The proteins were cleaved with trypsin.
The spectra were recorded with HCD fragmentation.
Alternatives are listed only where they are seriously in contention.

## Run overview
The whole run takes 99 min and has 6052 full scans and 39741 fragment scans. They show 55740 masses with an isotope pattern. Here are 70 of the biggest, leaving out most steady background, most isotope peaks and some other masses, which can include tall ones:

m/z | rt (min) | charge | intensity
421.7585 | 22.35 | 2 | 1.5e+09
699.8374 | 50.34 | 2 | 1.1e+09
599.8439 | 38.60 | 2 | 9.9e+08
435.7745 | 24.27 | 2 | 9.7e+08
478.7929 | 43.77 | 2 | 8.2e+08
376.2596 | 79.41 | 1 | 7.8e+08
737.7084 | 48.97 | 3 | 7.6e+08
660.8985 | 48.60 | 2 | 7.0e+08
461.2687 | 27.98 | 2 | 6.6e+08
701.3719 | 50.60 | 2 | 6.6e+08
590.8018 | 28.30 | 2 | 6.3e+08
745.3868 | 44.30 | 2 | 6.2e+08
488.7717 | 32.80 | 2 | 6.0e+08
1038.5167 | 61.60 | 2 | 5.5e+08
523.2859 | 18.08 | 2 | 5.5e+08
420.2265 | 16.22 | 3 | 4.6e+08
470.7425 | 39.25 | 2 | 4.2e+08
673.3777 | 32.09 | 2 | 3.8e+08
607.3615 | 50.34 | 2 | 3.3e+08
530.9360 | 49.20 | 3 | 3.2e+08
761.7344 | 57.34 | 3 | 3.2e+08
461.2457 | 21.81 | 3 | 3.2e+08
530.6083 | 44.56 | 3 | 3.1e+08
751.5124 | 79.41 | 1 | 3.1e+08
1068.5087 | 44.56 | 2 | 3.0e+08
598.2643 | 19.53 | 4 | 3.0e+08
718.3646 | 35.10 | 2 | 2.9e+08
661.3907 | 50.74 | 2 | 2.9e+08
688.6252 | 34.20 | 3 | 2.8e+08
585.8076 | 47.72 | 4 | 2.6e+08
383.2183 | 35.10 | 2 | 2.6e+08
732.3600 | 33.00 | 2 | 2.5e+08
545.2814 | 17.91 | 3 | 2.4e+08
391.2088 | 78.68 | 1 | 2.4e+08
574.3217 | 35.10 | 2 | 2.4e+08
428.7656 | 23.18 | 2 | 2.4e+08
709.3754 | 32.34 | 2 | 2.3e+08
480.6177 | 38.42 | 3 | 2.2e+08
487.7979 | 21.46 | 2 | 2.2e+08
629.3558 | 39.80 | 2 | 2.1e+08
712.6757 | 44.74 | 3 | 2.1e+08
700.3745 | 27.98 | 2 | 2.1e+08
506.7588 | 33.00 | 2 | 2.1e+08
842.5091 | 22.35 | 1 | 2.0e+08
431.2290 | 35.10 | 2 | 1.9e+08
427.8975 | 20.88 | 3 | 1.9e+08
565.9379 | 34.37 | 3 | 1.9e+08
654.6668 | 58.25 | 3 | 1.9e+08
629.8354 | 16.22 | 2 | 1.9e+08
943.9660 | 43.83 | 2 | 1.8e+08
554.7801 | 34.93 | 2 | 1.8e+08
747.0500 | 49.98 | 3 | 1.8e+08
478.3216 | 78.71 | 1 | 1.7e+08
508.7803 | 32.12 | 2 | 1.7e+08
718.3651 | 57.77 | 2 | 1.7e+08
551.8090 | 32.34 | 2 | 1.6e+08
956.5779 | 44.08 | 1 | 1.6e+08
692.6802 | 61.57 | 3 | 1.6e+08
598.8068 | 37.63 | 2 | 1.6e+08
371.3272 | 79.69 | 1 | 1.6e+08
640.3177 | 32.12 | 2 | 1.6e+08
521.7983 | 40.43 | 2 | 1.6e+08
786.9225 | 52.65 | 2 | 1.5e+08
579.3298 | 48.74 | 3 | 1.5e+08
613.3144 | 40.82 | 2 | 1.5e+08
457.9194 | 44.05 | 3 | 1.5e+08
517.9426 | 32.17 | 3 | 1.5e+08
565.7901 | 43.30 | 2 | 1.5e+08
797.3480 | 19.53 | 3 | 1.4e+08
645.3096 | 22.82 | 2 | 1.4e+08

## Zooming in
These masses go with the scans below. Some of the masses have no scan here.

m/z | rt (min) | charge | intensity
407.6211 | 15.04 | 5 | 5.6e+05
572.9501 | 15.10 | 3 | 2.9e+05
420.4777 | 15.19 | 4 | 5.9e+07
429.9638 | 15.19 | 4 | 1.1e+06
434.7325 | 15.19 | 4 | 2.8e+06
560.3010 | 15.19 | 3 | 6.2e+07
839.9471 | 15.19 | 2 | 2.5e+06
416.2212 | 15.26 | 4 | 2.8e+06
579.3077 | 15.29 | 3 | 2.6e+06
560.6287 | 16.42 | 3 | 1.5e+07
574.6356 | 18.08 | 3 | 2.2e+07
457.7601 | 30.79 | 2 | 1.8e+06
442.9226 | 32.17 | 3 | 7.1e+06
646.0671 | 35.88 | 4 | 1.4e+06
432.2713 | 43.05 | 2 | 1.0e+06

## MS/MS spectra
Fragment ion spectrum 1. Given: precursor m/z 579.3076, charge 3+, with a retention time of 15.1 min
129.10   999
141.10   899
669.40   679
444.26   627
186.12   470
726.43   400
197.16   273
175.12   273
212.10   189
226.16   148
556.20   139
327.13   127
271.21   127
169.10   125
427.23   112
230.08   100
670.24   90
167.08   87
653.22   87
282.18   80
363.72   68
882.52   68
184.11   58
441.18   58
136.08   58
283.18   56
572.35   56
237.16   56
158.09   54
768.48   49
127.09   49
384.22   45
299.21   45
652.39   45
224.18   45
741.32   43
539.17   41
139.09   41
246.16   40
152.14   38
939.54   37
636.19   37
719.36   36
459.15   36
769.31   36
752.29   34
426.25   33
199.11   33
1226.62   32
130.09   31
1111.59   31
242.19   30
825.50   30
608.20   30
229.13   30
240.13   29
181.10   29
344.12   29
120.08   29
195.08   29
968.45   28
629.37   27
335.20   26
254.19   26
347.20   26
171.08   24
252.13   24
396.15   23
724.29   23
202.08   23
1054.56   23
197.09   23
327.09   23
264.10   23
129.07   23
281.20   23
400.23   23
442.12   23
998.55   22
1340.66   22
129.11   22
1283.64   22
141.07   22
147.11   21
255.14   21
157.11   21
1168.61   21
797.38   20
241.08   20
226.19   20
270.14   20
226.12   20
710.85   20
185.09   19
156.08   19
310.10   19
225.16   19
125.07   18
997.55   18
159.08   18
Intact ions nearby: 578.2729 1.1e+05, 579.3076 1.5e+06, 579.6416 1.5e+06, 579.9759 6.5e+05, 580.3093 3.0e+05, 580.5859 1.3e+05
Peak assignments: 175.12 y1 +R, 246.16 y2 +A, 347.20 y3 +T, 444.26 y4 +P, 572.35 y5 +K, 669.40 y6 +P, 335.20 y6²⁺, 768.48 y7 +V, 882.52 y8 +N, 997.55 y9 +D, 1111.59 y10 +N, 1226.62 y11 +D, 1340.66 y12 +N, 719.36 y13²⁺ +P, 186.12 b1 +[Carbamidomethyl]-K, 299.21 b2 +I, 968.45 b8, 157.11 y1-H2O, 158.09 y1-NH3, 229.13 y2-NH3, 426.25 y4-H2O, 427.23 y4-NH3, 652.39 y6-NH3, 710.85 y13-NH3²⁺, 281.20 b2-H2O, 282.18 b2-NH3, 141.10 b2-H2O²⁺, 271.21 a2, 181.10 int. PT-H2O, 184.11 int. PN-CO, 199.11 int. PT, 202.08 int. ND-CO, 212.10 int. PN, 226.16 int. PK, 230.08 int. ND, 252.13 int. PTA-H2O, 270.14 int. PTA, 327.13 int. PND, 344.12 int. NDN, 441.18 int. PNDN, 459.15 int. NDND, 556.20 int. PNDND, 670.24 int. PNDNDN, 998.55 y9 iso1
Proposed sequence: [Carbamidomethyl]-KIPNDNDNVPKPTAR
Estimated probability: 70%
Close rivals: K[Carbamidomethyl]IPNDNDNVPKPTAR (15%)
Positional isomers that this scan does not fully resolve.

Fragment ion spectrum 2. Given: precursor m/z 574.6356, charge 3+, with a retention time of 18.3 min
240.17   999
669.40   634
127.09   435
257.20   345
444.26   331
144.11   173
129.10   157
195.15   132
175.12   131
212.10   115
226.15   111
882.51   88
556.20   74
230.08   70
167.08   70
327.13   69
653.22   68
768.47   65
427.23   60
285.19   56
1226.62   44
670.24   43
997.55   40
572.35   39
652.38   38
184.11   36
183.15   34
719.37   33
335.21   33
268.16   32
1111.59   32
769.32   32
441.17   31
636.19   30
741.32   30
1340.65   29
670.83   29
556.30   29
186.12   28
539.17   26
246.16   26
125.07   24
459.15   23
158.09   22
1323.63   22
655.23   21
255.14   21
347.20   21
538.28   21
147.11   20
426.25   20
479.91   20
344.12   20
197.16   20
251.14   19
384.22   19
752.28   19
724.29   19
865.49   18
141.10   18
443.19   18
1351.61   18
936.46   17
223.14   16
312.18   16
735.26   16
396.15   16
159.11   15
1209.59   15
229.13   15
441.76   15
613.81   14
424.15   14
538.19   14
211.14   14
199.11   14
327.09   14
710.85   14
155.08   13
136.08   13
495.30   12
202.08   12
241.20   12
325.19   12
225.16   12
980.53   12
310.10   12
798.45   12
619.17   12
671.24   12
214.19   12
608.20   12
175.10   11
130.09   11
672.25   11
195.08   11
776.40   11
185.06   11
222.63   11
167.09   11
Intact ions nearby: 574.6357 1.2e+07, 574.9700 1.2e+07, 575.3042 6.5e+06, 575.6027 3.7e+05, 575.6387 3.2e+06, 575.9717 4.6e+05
Peak assignments: 175.12 y1 +R, 246.16 y2 +A, 347.20 y3 +T, 444.26 y4 +P, 222.63 y4²⁺, 572.35 y5 +K, 669.40 y6 +P, 335.21 y6²⁺, 768.47 y7 +V, 882.51 y8 +N, 441.76 y8²⁺, 997.55 y9 +D, 1111.59 y10 +N, 556.30 y10²⁺, 1226.62 y11 +D, 613.81 y11²⁺, 1340.65 y12 +N, 670.83 y12²⁺, 479.91 y13³⁺ +P, 285.19 b2 +K[Carbamyl]I, 158.09 y1-NH3, 229.13 y2-NH3, 426.25 y4-H2O, 427.23 y4-NH3, 652.38 y6-NH3, 865.49 y8-NH3, 1209.59 y11-NH3, 1323.63 y12-NH3, 710.85 y13-NH3²⁺, 268.16 b2-NH3, 144.11 a1, 257.20 a2, 183.15 int. IP-CO, 184.11 int. PN-CO, 199.11 int. PT, 202.08 int. ND-CO, 211.14 int. IP, 212.10 int. PN, 226.15 int. PK, 230.08 int. ND, 325.19 int. IPN, 327.13 int. PND, 344.12 int. NDN, 441.17 int. PNDN, 443.19 int. NDNV, 459.15 int. NDND, 495.30 int. PKPTA, 556.20 int. PNDND, 670.24 int. PNDNDN
Proposed sequence: K[Carbamyl]IPNDNDNVPKPTAR
Estimated probability: 85%
Close rivals: none in contention

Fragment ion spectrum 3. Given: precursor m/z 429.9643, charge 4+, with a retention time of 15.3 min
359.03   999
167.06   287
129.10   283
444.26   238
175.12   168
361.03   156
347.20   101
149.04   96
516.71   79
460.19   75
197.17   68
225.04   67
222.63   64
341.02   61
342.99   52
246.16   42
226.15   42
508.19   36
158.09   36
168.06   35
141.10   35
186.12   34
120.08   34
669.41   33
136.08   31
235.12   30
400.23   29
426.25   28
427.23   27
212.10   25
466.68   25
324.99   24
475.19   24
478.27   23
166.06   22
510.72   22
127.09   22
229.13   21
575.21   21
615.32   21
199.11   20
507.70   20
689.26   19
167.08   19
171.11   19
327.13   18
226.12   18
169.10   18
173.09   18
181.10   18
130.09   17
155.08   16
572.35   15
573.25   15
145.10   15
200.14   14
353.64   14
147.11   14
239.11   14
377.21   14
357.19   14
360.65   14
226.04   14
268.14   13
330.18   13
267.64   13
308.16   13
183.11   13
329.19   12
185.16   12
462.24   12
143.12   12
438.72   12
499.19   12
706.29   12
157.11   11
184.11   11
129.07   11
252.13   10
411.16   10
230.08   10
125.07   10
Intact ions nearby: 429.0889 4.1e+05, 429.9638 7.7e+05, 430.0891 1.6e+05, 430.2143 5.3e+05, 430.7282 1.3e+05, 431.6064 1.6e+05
Against scan 2, this peptide measures about 5.06 Da lighter. Shared peaks include that scan's y1, y2, y3, y4, y4²⁺, y5 and y6.
Peak assignments: 175.12 y1 +R, 246.16 y2 +A, 347.20 y3 +T, 444.26 y4 +P, 222.63 y4²⁺, 572.35 y5 +K, 669.41 y6 +P, 360.65 b6²⁺, 475.19 b8²⁺ +DN, 573.25 b10²⁺ +VP, 157.11 y1-H2O, 158.09 y1-NH3, 229.13 y2-NH3, 329.19 y3-H2O, 330.18 y3-NH3, 426.25 y4-H2O, 427.23 y4-NH3, 466.68 b8-NH3²⁺
Proposed sequence: KIPNDNDNVPKPTAR + a calcium ion in place of two protons (+37.947 Da) (site open)
Estimated probability: 90%
Close rivals: none in contention

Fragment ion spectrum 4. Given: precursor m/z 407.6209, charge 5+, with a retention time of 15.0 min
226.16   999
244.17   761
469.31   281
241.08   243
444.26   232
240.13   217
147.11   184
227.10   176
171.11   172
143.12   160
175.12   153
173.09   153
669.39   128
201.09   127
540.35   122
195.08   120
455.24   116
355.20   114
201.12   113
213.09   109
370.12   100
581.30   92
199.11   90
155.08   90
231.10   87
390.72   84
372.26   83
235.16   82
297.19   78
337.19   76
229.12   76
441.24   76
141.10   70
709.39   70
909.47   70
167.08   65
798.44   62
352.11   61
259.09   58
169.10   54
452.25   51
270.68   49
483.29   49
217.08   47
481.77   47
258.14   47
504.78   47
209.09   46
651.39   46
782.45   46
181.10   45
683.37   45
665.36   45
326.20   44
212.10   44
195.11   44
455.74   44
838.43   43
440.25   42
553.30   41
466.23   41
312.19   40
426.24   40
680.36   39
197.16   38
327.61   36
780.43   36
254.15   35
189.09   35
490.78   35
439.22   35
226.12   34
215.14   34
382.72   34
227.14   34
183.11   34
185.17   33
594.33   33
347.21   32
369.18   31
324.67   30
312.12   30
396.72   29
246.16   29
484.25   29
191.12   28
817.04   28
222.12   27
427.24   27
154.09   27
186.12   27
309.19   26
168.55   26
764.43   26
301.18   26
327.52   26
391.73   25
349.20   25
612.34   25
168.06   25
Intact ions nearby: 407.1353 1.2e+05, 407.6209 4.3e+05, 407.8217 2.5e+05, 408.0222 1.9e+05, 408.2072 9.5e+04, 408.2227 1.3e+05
Peak assignments: 147.11 y1 +K, 244.17 y2 +P, 372.26 y3 +K, 469.31 y4 +P, 235.16 y4²⁺, 540.35 y5 +A, 270.68 y5²⁺, 669.39 y6 +E, 798.44 y7 +E, 171.11 b2 +VA, 782.45 b7, 391.73 b7²⁺, 440.25 b8²⁺ +P, 504.78 b9²⁺ +E, 226.16 y2-H2O, 227.14 y2-NH3, 651.39 y6-H2O, 326.20 y6-H2O²⁺, 780.43 y7-H2O, 390.72 y7-H2O²⁺, 909.47 y8-H2O, 455.24 y8-H2O²⁺, 254.15 b5-H2O²⁺, 764.43 b7-H2O, 382.72 b7-H2O²⁺, 143.12 a2, 297.19 int. APK, 337.19 int. EKP-H2O, 355.20 int. EKP, 452.25 int. PKEP, 483.29 int. EKPK, 581.30 int. PKEPE, 680.36 int. PKEPEV
Proposed sequence: VAEKPKEPEVEEEAPKPK
Estimated probability: 99%
Close rivals: none in contention

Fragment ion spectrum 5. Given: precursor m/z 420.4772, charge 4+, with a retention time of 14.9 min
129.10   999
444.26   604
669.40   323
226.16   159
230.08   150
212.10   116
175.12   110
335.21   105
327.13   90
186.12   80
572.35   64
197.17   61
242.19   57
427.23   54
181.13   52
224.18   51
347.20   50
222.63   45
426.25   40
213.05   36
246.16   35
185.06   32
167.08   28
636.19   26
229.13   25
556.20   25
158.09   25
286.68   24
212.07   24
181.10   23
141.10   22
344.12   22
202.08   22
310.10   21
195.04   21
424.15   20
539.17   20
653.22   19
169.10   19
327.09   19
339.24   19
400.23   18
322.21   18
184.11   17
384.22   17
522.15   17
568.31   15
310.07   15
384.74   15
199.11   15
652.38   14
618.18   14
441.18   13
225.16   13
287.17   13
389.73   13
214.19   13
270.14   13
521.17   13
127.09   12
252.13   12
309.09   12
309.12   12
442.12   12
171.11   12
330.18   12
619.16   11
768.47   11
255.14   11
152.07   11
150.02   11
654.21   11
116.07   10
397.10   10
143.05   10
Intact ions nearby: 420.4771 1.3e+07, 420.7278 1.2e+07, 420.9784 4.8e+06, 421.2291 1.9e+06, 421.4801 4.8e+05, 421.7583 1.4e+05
Relative to scan 3, the neutral mass is about 37.95 Da lighter. Recurring here: that scan's y1, y2, y3, y4, y4²⁺, y5 and y6.
Peak assignments: 175.12 y1 +R, 246.16 y2 +A, 347.20 y3 +T, 444.26 y4 +P, 222.63 y4²⁺, 572.35 y5 +K, 286.68 y5²⁺, 669.40 y6 +P, 335.21 y6²⁺, 768.47 y7 +V, 384.74 y7²⁺, 242.19 b2 +KI, 339.24 b3 +P, 568.31 b5 +ND, 158.09 y1-NH3, 229.13 y2-NH3, 330.18 y3-NH3, 426.25 y4-H2O, 427.23 y4-NH3, 652.38 y6-NH3, 224.18 b2-H2O, 225.16 b2-NH3, 322.21 b3-NH3, 214.19 a2, 171.11 int. PT-CO, 181.10 int. PT-H2O, 184.11 int. PN-CO, 199.11 int. PT, 202.08 int. ND-CO, 212.10 int. PN, 226.16 int. PK, 230.08 int. ND, 252.13 int. PTA-H2O, 270.14 int. PTA, 327.13 int. PND, 344.12 int. NDN, 556.20 int. PNDND
Proposed sequence: KIPNDNDNVPKPTAR
Estimated probability: 99%
Close rivals: none in contention

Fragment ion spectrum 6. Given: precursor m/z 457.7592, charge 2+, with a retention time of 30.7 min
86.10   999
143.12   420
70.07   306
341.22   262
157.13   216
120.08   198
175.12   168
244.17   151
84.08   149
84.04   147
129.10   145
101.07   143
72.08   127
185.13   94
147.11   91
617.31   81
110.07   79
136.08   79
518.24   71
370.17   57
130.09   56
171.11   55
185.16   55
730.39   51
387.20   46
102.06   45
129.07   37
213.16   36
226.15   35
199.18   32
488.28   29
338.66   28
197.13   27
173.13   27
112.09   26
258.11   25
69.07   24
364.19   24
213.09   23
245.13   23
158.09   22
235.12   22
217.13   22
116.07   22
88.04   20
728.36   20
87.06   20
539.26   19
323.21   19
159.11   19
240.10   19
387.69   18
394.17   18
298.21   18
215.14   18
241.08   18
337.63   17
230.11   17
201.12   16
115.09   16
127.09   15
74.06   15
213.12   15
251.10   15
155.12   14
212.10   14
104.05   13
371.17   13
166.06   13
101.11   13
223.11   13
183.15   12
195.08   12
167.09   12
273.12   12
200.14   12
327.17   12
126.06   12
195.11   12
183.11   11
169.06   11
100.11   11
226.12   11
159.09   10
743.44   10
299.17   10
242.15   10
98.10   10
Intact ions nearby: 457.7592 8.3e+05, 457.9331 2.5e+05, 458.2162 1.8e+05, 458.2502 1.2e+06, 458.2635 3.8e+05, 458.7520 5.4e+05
Peak assignments: 175.12 y1 +R, 387.20 y3 +PD, 518.24 y4 +M, 617.31 y5 +V, 730.39 y6 +I, 185.13 b2 +AI, 298.21 b3 +I, 158.09 y1-NH3, 273.12 y2-NH3, 370.17 y3-NH3, 157.13 a2, 185.16 int. IV-CO, 213.09 int. PD, 213.16 int. IV, 70.07 P immonium, 72.08 V immonium, 86.10 L/I immonium, 88.04 D immonium, 104.05 M immonium, 112.09 R-NH3 immonium
Proposed sequence: AIIVMPDR
Estimated probability: 95%
Close rivals: none in contention

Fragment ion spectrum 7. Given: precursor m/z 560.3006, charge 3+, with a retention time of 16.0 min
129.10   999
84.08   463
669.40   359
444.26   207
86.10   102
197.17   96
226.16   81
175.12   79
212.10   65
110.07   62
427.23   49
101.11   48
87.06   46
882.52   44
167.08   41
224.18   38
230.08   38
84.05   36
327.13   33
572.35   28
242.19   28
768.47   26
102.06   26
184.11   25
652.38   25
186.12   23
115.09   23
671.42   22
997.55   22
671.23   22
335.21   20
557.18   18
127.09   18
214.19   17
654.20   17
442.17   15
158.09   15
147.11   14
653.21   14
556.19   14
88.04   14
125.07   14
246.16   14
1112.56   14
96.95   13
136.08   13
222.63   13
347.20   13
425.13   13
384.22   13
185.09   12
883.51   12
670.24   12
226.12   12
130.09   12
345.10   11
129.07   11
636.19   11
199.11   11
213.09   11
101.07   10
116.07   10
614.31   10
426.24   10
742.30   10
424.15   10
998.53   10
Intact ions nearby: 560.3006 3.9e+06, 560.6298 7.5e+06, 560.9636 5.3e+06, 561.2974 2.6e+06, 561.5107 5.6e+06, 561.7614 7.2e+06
Same neutral mass as scan 5, in a different charge state. Shared peaks include that scan's y2, y3, y4, y4²⁺, y5, y6, y6²⁺ and y7.
Peak assignments: 175.12 y1 +R, 246.16 y2 +A, 347.20 y3 +T, 444.26 y4 +P, 222.63 y4²⁺, 572.35 y5 +K, 669.40 y6 +P, 335.21 y6²⁺, 768.47 y7 +V, 882.52 y8 +N, 997.55 y9 +D, 242.19 b2 +KI, 158.09 y1-NH3, 426.24 y4-H2O, 427.23 y4-NH3, 652.38 y6-NH3, 224.18 b2-H2O, 101.11 a1, 214.19 a2, 327.13 int. PND, 345.10 int. DND, 670.24 int. PNDNDN, 84.08 K-NH3 immonium, 86.10 L/I immonium, 87.06 N immonium, 88.04 D immonium
Proposed sequence: KIPNDNDNVPKPTAR
Estimated probability: 99%
Close rivals: none in contention

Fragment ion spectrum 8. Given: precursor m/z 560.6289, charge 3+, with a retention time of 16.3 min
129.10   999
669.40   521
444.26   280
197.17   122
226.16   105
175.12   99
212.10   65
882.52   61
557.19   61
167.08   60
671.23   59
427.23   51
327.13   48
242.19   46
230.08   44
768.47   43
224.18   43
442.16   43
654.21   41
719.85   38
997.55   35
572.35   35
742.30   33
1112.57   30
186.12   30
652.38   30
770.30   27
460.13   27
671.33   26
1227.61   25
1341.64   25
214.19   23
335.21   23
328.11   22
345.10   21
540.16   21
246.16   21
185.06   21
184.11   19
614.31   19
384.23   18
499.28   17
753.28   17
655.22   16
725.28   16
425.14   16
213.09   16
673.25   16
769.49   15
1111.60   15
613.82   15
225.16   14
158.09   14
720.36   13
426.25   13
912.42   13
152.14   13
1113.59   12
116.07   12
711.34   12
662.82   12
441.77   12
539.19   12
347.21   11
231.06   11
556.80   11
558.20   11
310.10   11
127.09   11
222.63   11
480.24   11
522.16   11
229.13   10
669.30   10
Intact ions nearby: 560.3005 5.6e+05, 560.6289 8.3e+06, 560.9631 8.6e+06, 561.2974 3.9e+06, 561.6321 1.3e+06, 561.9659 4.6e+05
Against scan 7, this peptide measures about 0.98 Da heavier. The peaks in common include that scan's y4, y4²⁺, y5, y6, y6²⁺, y7, y8 and y9.
Peak assignments: 175.12 y1 +R, 246.16 y2 +A, 347.21 y3 +T, 444.26 y4 +P, 222.63 y4²⁺, 572.35 y5 +K, 669.40 y6 +P, 335.21 y6²⁺, 768.47 y7 +V, 882.52 y8 +N, 441.77 y8²⁺, 997.55 y9 +D, 499.28 y9²⁺, 1112.57 y10 +N[Deamidated], 556.80 y10²⁺, 1227.61 y11 +D, 614.31 y11²⁺, 1341.64 y12 +N, 671.33 y12²⁺, 719.85 y13²⁺ +P, 480.24 y13³⁺, 242.19 b2 +KI, 912.42 b8, 158.09 y1-NH3, 229.13 y2-NH3, 426.25 y4-H2O, 427.23 y4-NH3, 652.38 y6-NH3, 662.82 y12-NH3²⁺, 711.34 y13-NH3²⁺, 224.18 b2-H2O, 225.16 b2-NH3, 214.19 a2, 184.11 int. PN-CO, 212.10 int. PN, 226.16 int. PK, 230.08 int. ND, 231.06 int. DN[Deamidated], 327.13 int. PND, 345.10 int. NDN[Deamidated], 442.16 int. PNDN[Deamidated], 460.13 int. NDN[Deamidated]D, 557.19 int. PNDN[Deamidated]D, 671.23 int. PNDN[Deamidated]DN
Proposed sequence: KIPNDN[Deamidated]DNVPKPTAR
Estimated probability: 90%
Close rivals: KIPN[Deamidated]DNDNVPKPTAR (5%)
Positional isomers that this scan does not fully resolve.

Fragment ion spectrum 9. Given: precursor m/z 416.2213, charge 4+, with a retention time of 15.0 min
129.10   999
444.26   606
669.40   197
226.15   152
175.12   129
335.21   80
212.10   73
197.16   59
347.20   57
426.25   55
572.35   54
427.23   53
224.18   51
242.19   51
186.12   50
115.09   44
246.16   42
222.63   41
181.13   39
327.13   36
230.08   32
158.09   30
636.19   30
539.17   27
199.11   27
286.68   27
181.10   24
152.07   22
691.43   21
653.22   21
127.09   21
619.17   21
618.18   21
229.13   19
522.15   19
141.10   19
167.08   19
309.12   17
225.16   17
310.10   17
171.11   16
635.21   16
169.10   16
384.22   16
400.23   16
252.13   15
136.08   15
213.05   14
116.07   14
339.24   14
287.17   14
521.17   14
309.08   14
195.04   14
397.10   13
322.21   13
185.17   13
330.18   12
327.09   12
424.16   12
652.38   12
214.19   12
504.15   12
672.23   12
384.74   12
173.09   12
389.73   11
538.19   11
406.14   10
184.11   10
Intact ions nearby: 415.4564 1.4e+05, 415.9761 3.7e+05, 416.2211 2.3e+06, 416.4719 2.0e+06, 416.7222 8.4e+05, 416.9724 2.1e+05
Peak assignments: 175.12 y1 +R, 246.16 y2 +A, 347.20 y3 +T, 444.26 y4 +P, 222.63 y4²⁺, 572.35 y5 +K, 286.68 y5²⁺, 669.40 y6 +P, 335.21 y6²⁺, 384.74 y7²⁺ +V, 242.19 b2 +KI, 339.24 b3 +P, 158.09 y1-NH3, 229.13 y2-NH3, 330.18 y3-NH3, 426.25 y4-H2O, 427.23 y4-NH3, 652.38 y6-NH3, 224.18 b2-H2O, 225.16 b2-NH3, 322.21 b3-NH3, 214.19 a2, 171.11 int. PT-CO, 173.09 int. TA, 181.10 int. PT-H2O, 199.11 int. PT, 213.05 int. N[Ammonia-loss]D, 226.15 int. PK, 230.08 int. DN, 310.10 int. PN[Ammonia-loss]D, 327.09 int. N[Ammonia-loss]DN, 539.17 int. PN[Ammonia-loss]DND, 653.22 int. PN[Ammonia-loss]DNDN
Proposed sequence: KIPN[Ammonia-loss]DNDNVPKPTAR
Estimated probability: 25%
Close rivals: KIPNDNDN[Ammonia-loss]VPKPTAR (25%); KIPNDN[Ammonia-loss]DNVPKPTAR (25%)
Positional isomers that this scan does not fully resolve.

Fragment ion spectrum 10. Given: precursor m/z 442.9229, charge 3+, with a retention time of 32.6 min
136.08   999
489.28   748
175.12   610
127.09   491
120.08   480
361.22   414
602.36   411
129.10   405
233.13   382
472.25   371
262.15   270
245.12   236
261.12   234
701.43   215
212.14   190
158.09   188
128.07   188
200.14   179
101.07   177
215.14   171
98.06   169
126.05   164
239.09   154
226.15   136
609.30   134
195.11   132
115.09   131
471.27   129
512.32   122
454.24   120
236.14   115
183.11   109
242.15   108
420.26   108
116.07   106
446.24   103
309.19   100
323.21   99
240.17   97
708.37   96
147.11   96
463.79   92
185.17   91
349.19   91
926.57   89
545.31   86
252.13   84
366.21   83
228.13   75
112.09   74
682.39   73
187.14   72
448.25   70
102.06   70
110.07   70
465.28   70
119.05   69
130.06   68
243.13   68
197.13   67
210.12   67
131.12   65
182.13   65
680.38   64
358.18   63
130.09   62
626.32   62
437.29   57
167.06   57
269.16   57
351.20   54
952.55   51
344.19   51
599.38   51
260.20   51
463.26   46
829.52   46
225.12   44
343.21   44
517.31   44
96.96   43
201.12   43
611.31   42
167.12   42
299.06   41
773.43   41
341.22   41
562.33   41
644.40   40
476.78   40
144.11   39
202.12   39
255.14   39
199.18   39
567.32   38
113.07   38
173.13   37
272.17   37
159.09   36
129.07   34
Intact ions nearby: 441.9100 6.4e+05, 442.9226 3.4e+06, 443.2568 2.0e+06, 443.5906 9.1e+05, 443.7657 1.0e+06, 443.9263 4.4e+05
Peak assignments: none made
Proposed sequence: no confident match

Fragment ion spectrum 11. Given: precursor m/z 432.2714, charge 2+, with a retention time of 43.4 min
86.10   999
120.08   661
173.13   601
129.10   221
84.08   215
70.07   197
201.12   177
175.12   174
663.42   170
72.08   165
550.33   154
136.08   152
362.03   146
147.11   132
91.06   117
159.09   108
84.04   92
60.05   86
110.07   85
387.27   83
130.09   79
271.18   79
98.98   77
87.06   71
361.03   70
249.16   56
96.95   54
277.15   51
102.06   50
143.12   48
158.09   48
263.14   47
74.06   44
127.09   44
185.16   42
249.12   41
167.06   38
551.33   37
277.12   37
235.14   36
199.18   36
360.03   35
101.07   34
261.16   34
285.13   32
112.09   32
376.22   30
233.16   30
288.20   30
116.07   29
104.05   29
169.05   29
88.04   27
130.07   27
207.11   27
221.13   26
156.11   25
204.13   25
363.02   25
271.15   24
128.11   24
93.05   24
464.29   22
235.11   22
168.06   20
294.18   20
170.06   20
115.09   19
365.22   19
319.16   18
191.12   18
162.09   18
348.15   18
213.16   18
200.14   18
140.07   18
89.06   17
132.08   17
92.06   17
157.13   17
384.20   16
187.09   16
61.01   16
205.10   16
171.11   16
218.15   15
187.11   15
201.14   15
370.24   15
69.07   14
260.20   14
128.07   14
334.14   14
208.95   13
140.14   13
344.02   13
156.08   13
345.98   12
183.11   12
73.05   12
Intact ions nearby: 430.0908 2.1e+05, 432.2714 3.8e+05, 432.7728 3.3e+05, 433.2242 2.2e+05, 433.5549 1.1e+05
Peak assignments: none made
Proposed sequence: unassigned

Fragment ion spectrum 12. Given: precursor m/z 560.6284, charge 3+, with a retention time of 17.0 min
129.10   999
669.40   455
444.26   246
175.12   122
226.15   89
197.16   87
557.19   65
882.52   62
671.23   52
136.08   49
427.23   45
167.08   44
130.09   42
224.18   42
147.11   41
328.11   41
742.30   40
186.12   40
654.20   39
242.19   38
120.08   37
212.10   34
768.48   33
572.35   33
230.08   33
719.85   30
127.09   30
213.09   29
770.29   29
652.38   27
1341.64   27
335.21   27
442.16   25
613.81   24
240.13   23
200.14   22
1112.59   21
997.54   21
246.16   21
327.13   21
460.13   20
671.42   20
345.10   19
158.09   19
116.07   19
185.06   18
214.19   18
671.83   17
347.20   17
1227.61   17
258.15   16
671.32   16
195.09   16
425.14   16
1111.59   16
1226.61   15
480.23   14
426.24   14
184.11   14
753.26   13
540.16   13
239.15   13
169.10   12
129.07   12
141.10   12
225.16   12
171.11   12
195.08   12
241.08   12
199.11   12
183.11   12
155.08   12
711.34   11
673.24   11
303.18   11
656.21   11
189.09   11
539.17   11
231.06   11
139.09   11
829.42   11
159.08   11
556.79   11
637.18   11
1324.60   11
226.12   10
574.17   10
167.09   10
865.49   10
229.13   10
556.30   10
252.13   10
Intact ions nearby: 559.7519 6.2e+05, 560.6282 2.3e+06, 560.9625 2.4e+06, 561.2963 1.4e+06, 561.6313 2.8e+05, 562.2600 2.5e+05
Same precursor as scan 8. A modification may sit on another residue here, which would move the fragments between the two sites. Shared peaks include that scan's y6²⁺, y7, y8, y9, y12, y12²⁺, y13²⁺ and y13³⁺.
Peak assignments: 175.12 y1 +R, 246.16 y2 +A, 347.20 y3 +T, 444.26 y4 +P, 572.35 y5 +K, 669.40 y6 +P, 335.21 y6²⁺, 768.48 y7 +V, 882.52 y8 +N, 997.54 y9 +D, 1111.59 y10 +N, 556.30 y10²⁺, 1226.61 y11 +D, 613.81 y11²⁺, 1341.64 y12 +N[Deamidated], 671.32 y12²⁺, 719.85 y13²⁺ +P, 480.23 y13³⁺, 242.19 b2 +KI, 158.09 y1-NH3, 229.13 y2-NH3, 427.23 y4-NH3, 652.38 y6-NH3, 865.49 y8-NH3, 1324.60 y12-NH3, 711.34 y13-NH3²⁺, 224.18 b2-H2O, 225.16 b2-NH3, 214.19 a2, 328.11 int. PN[Deamidated]D, 345.10 int. N[Deamidated]DN, 460.13 int. N[Deamidated]DND, 557.19 int. PN[Deamidated]DND, 671.23 int. PN[Deamidated]DNDN, 671.83 y12²⁺ iso1, 1112.59 y10 iso1, 1227.61 y11 iso1
Proposed sequence: KIPN[Deamidated]DNDNVPKPTAR
Estimated probability: 98%
Close rivals: none in contention

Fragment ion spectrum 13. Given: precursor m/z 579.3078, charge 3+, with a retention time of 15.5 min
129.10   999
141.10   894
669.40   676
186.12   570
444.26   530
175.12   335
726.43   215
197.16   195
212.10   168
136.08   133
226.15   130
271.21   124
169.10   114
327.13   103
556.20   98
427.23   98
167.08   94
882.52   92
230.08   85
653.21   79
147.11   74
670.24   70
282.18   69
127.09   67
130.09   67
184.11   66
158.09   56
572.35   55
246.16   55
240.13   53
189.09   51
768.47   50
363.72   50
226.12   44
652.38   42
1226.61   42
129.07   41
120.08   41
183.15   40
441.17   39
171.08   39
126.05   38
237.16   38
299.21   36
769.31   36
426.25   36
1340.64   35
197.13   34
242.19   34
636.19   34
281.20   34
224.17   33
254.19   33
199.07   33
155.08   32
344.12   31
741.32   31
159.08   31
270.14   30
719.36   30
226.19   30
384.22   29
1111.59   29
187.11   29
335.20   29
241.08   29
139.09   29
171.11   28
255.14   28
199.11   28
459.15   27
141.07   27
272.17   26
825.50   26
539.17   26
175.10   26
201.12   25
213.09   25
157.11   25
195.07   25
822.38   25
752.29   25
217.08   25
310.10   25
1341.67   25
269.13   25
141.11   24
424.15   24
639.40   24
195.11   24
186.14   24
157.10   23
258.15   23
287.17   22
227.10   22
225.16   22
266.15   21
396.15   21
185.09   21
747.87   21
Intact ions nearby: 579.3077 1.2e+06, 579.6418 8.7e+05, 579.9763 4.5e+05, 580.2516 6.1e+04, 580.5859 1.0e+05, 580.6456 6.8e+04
Peak assignments: none made
Proposed sequence: no reliable match

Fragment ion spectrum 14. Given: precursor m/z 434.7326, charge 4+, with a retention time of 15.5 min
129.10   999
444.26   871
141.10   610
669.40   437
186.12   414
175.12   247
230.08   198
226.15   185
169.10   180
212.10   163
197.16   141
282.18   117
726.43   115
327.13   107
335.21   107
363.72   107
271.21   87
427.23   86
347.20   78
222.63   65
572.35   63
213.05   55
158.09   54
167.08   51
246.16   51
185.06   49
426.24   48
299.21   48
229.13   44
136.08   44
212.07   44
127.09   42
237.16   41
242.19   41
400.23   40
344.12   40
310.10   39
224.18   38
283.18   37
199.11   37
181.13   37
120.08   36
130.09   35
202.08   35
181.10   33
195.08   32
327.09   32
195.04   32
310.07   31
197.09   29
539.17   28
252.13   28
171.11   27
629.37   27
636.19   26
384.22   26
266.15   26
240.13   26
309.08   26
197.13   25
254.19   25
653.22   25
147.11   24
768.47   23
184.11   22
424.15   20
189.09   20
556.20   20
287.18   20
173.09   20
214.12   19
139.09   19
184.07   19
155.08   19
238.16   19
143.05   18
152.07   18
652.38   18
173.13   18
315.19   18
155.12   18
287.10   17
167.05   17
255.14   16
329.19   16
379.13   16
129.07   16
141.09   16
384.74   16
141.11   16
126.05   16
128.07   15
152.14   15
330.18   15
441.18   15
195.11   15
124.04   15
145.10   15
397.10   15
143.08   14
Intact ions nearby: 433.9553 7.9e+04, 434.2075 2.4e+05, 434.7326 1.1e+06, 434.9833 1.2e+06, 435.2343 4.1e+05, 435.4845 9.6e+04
Against scan 7, the neutral mass is about 57.02 Da heavier. Shared peaks include that scan's y2, y3, y4, y4²⁺, y5, y6, y6²⁺ and y7. Moved by the same mass: that scan's b2 to 299.21.
Peak assignments: 175.12 y1 +R, 246.16 y2 +A, 347.20 y3 +T, 444.26 y4 +P, 222.63 y4²⁺, 572.35 y5 +K, 669.40 y6 +P, 335.21 y6²⁺, 768.47 y7 +V, 384.74 y7²⁺, 186.12 b1 +[Carbamidomethyl]-K, 299.21 b2 +I, 158.09 y1-NH3, 229.13 y2-NH3, 329.19 y3-H2O, 330.18 y3-NH3, 426.24 y4-H2O, 427.23 y4-NH3, 214.12 y4-NH3²⁺, 652.38 y6-NH3, 282.18 b2-NH3, 141.10 b2-H2O²⁺, 271.21 a2, 145.10 int. TA-CO, 155.08 int. TA-H2O, 171.11 int. PT-CO, 173.09 int. TA, 181.10 int. PT-H2O, 184.11 int. PN-CO, 197.13 int. VP, 199.11 int. PT, 202.08 int. ND-CO, 212.10 int. PN, 226.15 int. PK, 230.08 int. ND, 327.13 int. PND, 344.12 int. NDN, 441.18 int. PNDN, 556.20 int. PNDND
Proposed sequence: [Carbamidomethyl]-KIPNDNDNVPKPTAR
Estimated probability: 65%
Close rivals: K[Carbamidomethyl]IPNDNDNVPKPTAR (20%)
Positional isomers that this scan does not fully resolve.

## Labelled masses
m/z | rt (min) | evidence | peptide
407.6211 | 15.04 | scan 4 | VAEKPKEPEVEEEAPKPK
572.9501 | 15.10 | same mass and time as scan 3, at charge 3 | KIPNDNDNVPKPTAR, carrying a calcium ion in place of two protons (+37.947 Da) at an undetermined site
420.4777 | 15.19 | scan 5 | KIPNDNDNVPKPTAR
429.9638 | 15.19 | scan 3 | KIPNDNDNVPKPTAR with a calcium ion in place of two protons (+37.947 Da); the site is not settled
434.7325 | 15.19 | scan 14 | [Carbamidomethyl]-KIPNDNDNVPKPTAR (site uncertain)
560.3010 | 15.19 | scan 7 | KIPNDNDNVPKPTAR
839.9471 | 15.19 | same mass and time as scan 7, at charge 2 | KIPNDNDNVPKPTAR
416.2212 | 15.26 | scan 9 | KIPN[Ammonia-loss]DNDNVPKPTAR (only a guess)
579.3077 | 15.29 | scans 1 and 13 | [Carbamidomethyl]-KIPNDNDNVPKPTAR (site uncertain)
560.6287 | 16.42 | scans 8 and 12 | KIPN[Deamidated]DNDNVPKPTAR
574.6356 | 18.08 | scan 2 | K[Carbamyl]IPNDNDNVPKPTAR
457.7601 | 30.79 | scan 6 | AIIVMPDR
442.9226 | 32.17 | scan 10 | unlabelled
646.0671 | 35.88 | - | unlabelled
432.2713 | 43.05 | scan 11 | unlabelled